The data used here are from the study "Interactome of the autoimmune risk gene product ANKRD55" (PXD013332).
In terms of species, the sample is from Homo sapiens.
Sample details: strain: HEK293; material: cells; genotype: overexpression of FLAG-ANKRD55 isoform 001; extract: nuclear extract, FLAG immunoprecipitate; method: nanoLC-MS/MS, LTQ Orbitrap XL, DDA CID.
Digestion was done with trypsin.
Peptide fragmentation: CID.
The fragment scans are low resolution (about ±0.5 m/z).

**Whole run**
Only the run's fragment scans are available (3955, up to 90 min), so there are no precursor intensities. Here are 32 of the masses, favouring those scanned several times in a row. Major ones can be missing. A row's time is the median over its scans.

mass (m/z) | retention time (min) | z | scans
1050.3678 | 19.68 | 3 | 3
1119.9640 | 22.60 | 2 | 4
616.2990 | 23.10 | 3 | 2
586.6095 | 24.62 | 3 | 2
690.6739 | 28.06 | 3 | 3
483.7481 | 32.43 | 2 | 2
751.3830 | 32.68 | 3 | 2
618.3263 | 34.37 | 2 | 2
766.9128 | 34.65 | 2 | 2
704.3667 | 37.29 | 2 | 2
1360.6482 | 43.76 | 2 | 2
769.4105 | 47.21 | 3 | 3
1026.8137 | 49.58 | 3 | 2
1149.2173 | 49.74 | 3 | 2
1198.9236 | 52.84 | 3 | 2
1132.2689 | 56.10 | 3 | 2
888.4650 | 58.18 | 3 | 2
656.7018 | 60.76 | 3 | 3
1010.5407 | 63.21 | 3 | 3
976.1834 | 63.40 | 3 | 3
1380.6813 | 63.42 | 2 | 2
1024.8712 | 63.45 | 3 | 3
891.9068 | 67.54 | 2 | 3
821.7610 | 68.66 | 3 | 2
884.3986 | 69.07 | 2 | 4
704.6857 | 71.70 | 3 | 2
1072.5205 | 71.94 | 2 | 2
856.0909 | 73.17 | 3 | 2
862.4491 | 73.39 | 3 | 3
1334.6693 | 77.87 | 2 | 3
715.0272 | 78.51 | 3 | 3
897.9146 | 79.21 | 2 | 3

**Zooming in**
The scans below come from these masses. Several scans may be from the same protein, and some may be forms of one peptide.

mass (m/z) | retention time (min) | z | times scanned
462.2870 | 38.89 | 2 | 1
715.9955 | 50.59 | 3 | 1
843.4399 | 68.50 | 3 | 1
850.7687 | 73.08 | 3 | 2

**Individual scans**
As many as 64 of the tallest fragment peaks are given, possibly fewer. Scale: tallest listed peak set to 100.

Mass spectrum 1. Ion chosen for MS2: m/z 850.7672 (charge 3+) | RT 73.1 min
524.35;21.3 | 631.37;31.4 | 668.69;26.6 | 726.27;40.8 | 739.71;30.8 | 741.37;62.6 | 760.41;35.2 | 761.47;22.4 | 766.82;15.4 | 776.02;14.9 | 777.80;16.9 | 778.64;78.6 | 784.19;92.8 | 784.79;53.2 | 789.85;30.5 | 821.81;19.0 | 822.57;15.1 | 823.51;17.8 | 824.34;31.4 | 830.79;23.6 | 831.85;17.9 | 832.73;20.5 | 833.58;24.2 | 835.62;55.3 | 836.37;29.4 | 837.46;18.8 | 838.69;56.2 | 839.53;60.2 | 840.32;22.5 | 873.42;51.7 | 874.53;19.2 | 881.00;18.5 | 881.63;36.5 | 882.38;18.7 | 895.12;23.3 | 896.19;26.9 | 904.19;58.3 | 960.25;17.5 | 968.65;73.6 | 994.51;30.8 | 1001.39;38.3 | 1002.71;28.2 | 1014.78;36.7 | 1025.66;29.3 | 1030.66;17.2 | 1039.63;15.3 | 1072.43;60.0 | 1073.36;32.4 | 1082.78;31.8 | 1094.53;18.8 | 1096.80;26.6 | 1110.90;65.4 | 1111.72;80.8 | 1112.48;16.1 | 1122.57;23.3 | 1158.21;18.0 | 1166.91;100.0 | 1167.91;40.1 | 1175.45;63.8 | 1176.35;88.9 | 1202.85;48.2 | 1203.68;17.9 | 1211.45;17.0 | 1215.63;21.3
Peak annotations:
mz,ion
631.37,y7
760.41,y8 +E
873.42,y9 +L
1001.39,y10 +Q
1072.43,y11 +A
835.62,y16^2
904.19,y17^2 +D[Cation:Na]
968.65,y18^2 +E
1082.78,y20^2 +DL
1110.90,y21^2 +G
1175.45,y22^2 +E
784.19,y22^3
821.81,y23^3 +L
994.51,b9
739.71,b13^2
839.53,b15^2 +AQ
896.19,b16^2 +L
1039.63,b19^2 +EAS
1202.85,b23^2
1030.66,b19-H2O^2
1158.21,b22-H2O^2
1122.57,b10 or b21-H2O^2
761.47,y8+i
874.53,y9+i
1073.36,y11+i
Suggested sequence: SLEGDLEDLKDQIAQLEASLAAAK plus a sodium ion in place of a proton (+21.982 Da), site not determined
Confidence: 90%
Source protein: Lamin-B1 (LMNB1, P20700)

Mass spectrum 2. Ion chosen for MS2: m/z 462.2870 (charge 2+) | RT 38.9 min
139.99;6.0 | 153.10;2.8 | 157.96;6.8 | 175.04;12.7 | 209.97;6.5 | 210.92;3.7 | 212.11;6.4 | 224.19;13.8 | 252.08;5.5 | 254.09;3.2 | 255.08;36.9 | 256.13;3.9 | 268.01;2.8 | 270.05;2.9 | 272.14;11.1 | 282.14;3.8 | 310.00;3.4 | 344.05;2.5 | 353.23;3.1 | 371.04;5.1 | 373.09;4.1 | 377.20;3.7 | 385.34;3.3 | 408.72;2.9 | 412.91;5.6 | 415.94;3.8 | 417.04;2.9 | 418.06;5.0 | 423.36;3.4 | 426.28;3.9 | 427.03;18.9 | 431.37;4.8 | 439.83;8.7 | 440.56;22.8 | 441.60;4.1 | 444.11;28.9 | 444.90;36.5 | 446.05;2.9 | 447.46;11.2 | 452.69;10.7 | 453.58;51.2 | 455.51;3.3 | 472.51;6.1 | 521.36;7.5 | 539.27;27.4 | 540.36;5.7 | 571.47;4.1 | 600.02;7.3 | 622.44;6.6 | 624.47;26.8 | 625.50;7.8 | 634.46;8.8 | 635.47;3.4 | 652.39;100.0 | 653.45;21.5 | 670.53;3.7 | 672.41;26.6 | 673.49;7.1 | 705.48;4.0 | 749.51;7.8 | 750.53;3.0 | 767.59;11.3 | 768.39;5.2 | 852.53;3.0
Peak annotations:
mz,ion
175.04,y1 +R
272.14,y2 +P
385.34,y3 +L
539.27,b5
652.39,b6 +L
749.51,b7 +P
254.09,y2-H2O
255.08,y2-NH3
521.36,b5-H2O
634.46,b6-H2O
453.58,p-H2O^2
540.36,b5+i
653.45,b6+i
750.53,b7+i
Suggested sequence: QPLISLPR
Confidence: 45%
Close rivals: ALSLPLGPR - 15%; something else - 40%

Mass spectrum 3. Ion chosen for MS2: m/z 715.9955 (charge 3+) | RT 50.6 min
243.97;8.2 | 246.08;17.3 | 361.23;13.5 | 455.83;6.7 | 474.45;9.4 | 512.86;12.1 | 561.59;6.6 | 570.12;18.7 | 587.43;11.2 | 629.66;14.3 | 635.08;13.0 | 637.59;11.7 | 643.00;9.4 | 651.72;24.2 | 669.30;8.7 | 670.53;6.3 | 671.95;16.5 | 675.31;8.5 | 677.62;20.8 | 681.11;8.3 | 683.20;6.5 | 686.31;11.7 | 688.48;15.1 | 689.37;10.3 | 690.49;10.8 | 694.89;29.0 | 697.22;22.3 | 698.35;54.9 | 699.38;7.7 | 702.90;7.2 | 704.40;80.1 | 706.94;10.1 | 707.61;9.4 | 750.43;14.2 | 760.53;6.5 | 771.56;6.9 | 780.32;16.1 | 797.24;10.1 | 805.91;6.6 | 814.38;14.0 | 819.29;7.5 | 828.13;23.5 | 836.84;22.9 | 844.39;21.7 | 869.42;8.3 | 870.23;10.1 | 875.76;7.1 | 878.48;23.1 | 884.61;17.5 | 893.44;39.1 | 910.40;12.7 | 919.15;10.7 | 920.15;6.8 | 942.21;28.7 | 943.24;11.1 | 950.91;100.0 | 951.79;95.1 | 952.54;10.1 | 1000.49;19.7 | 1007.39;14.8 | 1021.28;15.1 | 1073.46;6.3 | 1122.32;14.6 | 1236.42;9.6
Peak annotations: nothing assigned
Suggested sequence: no reliable match

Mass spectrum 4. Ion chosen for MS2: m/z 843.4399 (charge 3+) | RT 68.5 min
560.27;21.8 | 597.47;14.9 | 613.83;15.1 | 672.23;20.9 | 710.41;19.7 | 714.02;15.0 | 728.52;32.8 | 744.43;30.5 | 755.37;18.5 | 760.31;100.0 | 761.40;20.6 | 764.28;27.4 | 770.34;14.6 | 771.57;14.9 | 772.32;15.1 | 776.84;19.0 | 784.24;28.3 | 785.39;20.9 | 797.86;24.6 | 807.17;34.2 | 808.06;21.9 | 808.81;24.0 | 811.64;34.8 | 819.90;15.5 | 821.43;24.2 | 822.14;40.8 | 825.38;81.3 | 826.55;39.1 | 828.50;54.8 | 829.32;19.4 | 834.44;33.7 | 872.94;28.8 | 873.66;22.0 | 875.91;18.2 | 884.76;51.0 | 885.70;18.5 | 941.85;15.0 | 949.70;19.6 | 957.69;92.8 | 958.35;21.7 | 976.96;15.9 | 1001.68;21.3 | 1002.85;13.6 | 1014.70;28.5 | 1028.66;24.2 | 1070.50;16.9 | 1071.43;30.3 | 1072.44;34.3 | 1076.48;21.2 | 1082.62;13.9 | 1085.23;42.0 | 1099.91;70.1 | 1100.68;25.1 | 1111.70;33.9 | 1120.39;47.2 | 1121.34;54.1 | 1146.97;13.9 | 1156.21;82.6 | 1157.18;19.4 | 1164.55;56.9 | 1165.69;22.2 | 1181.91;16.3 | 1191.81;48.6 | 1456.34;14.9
Relative to scan 1, this peptide measures about 21.98 Da lighter. Recurring here: that scan's y8, y9, y10 and y11. Shifted by that mass, divided by the ion's charge: that scan's b15^2 to 828.50, b16^2 to 884.76, b19^2 to 1028.66, b23^2 to 1191.81, y18^2 to 957.69.
Peak annotations:
mz,ion
560.27,y6
760.31,y8 +EA
873.66,y9 +L
1001.68,y10 +Q
1072.44,y11 +A
957.69,y18^2
1071.43,y20^2 +DL
1099.91,y21^2 +G
1164.55,y22^2 +E
776.84,y22^3
744.43,b7
672.23,b12^2
764.28,b14^2 +IA
828.50,b15^2 +Q
884.76,b16^2 +L
949.70,b17^2 +E
1028.66,b19^2 +AS
1085.23,b20^2 +L
1120.39,b21^2 +A
1156.21,b22^2 +A
1191.81,b23^2 +A
755.37,b14-H2O^2
875.91,b16-H2O^2
1111.70,b21-H2O^2
1146.97,b22-H2O^2
761.40,y8+i
1002.85,y10+i
Suggested sequence: SLEGDLEDLKDQIAQLEASLAAAK
Confidence: 99%
Source protein: Lamin-B1 (LMNB1, P20700)

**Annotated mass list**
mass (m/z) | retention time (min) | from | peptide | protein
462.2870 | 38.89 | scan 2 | QPLISLPR (only a guess) | -
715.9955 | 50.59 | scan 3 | not assigned | -
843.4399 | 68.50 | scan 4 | SLEGDLEDLKDQIAQLEASLAAAK | LMNB1
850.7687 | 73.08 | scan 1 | SLEGDLEDLKDQIAQLEASLAAAK + a sodium ion in place of a proton (+21.982 Da) (site open) | LMNB1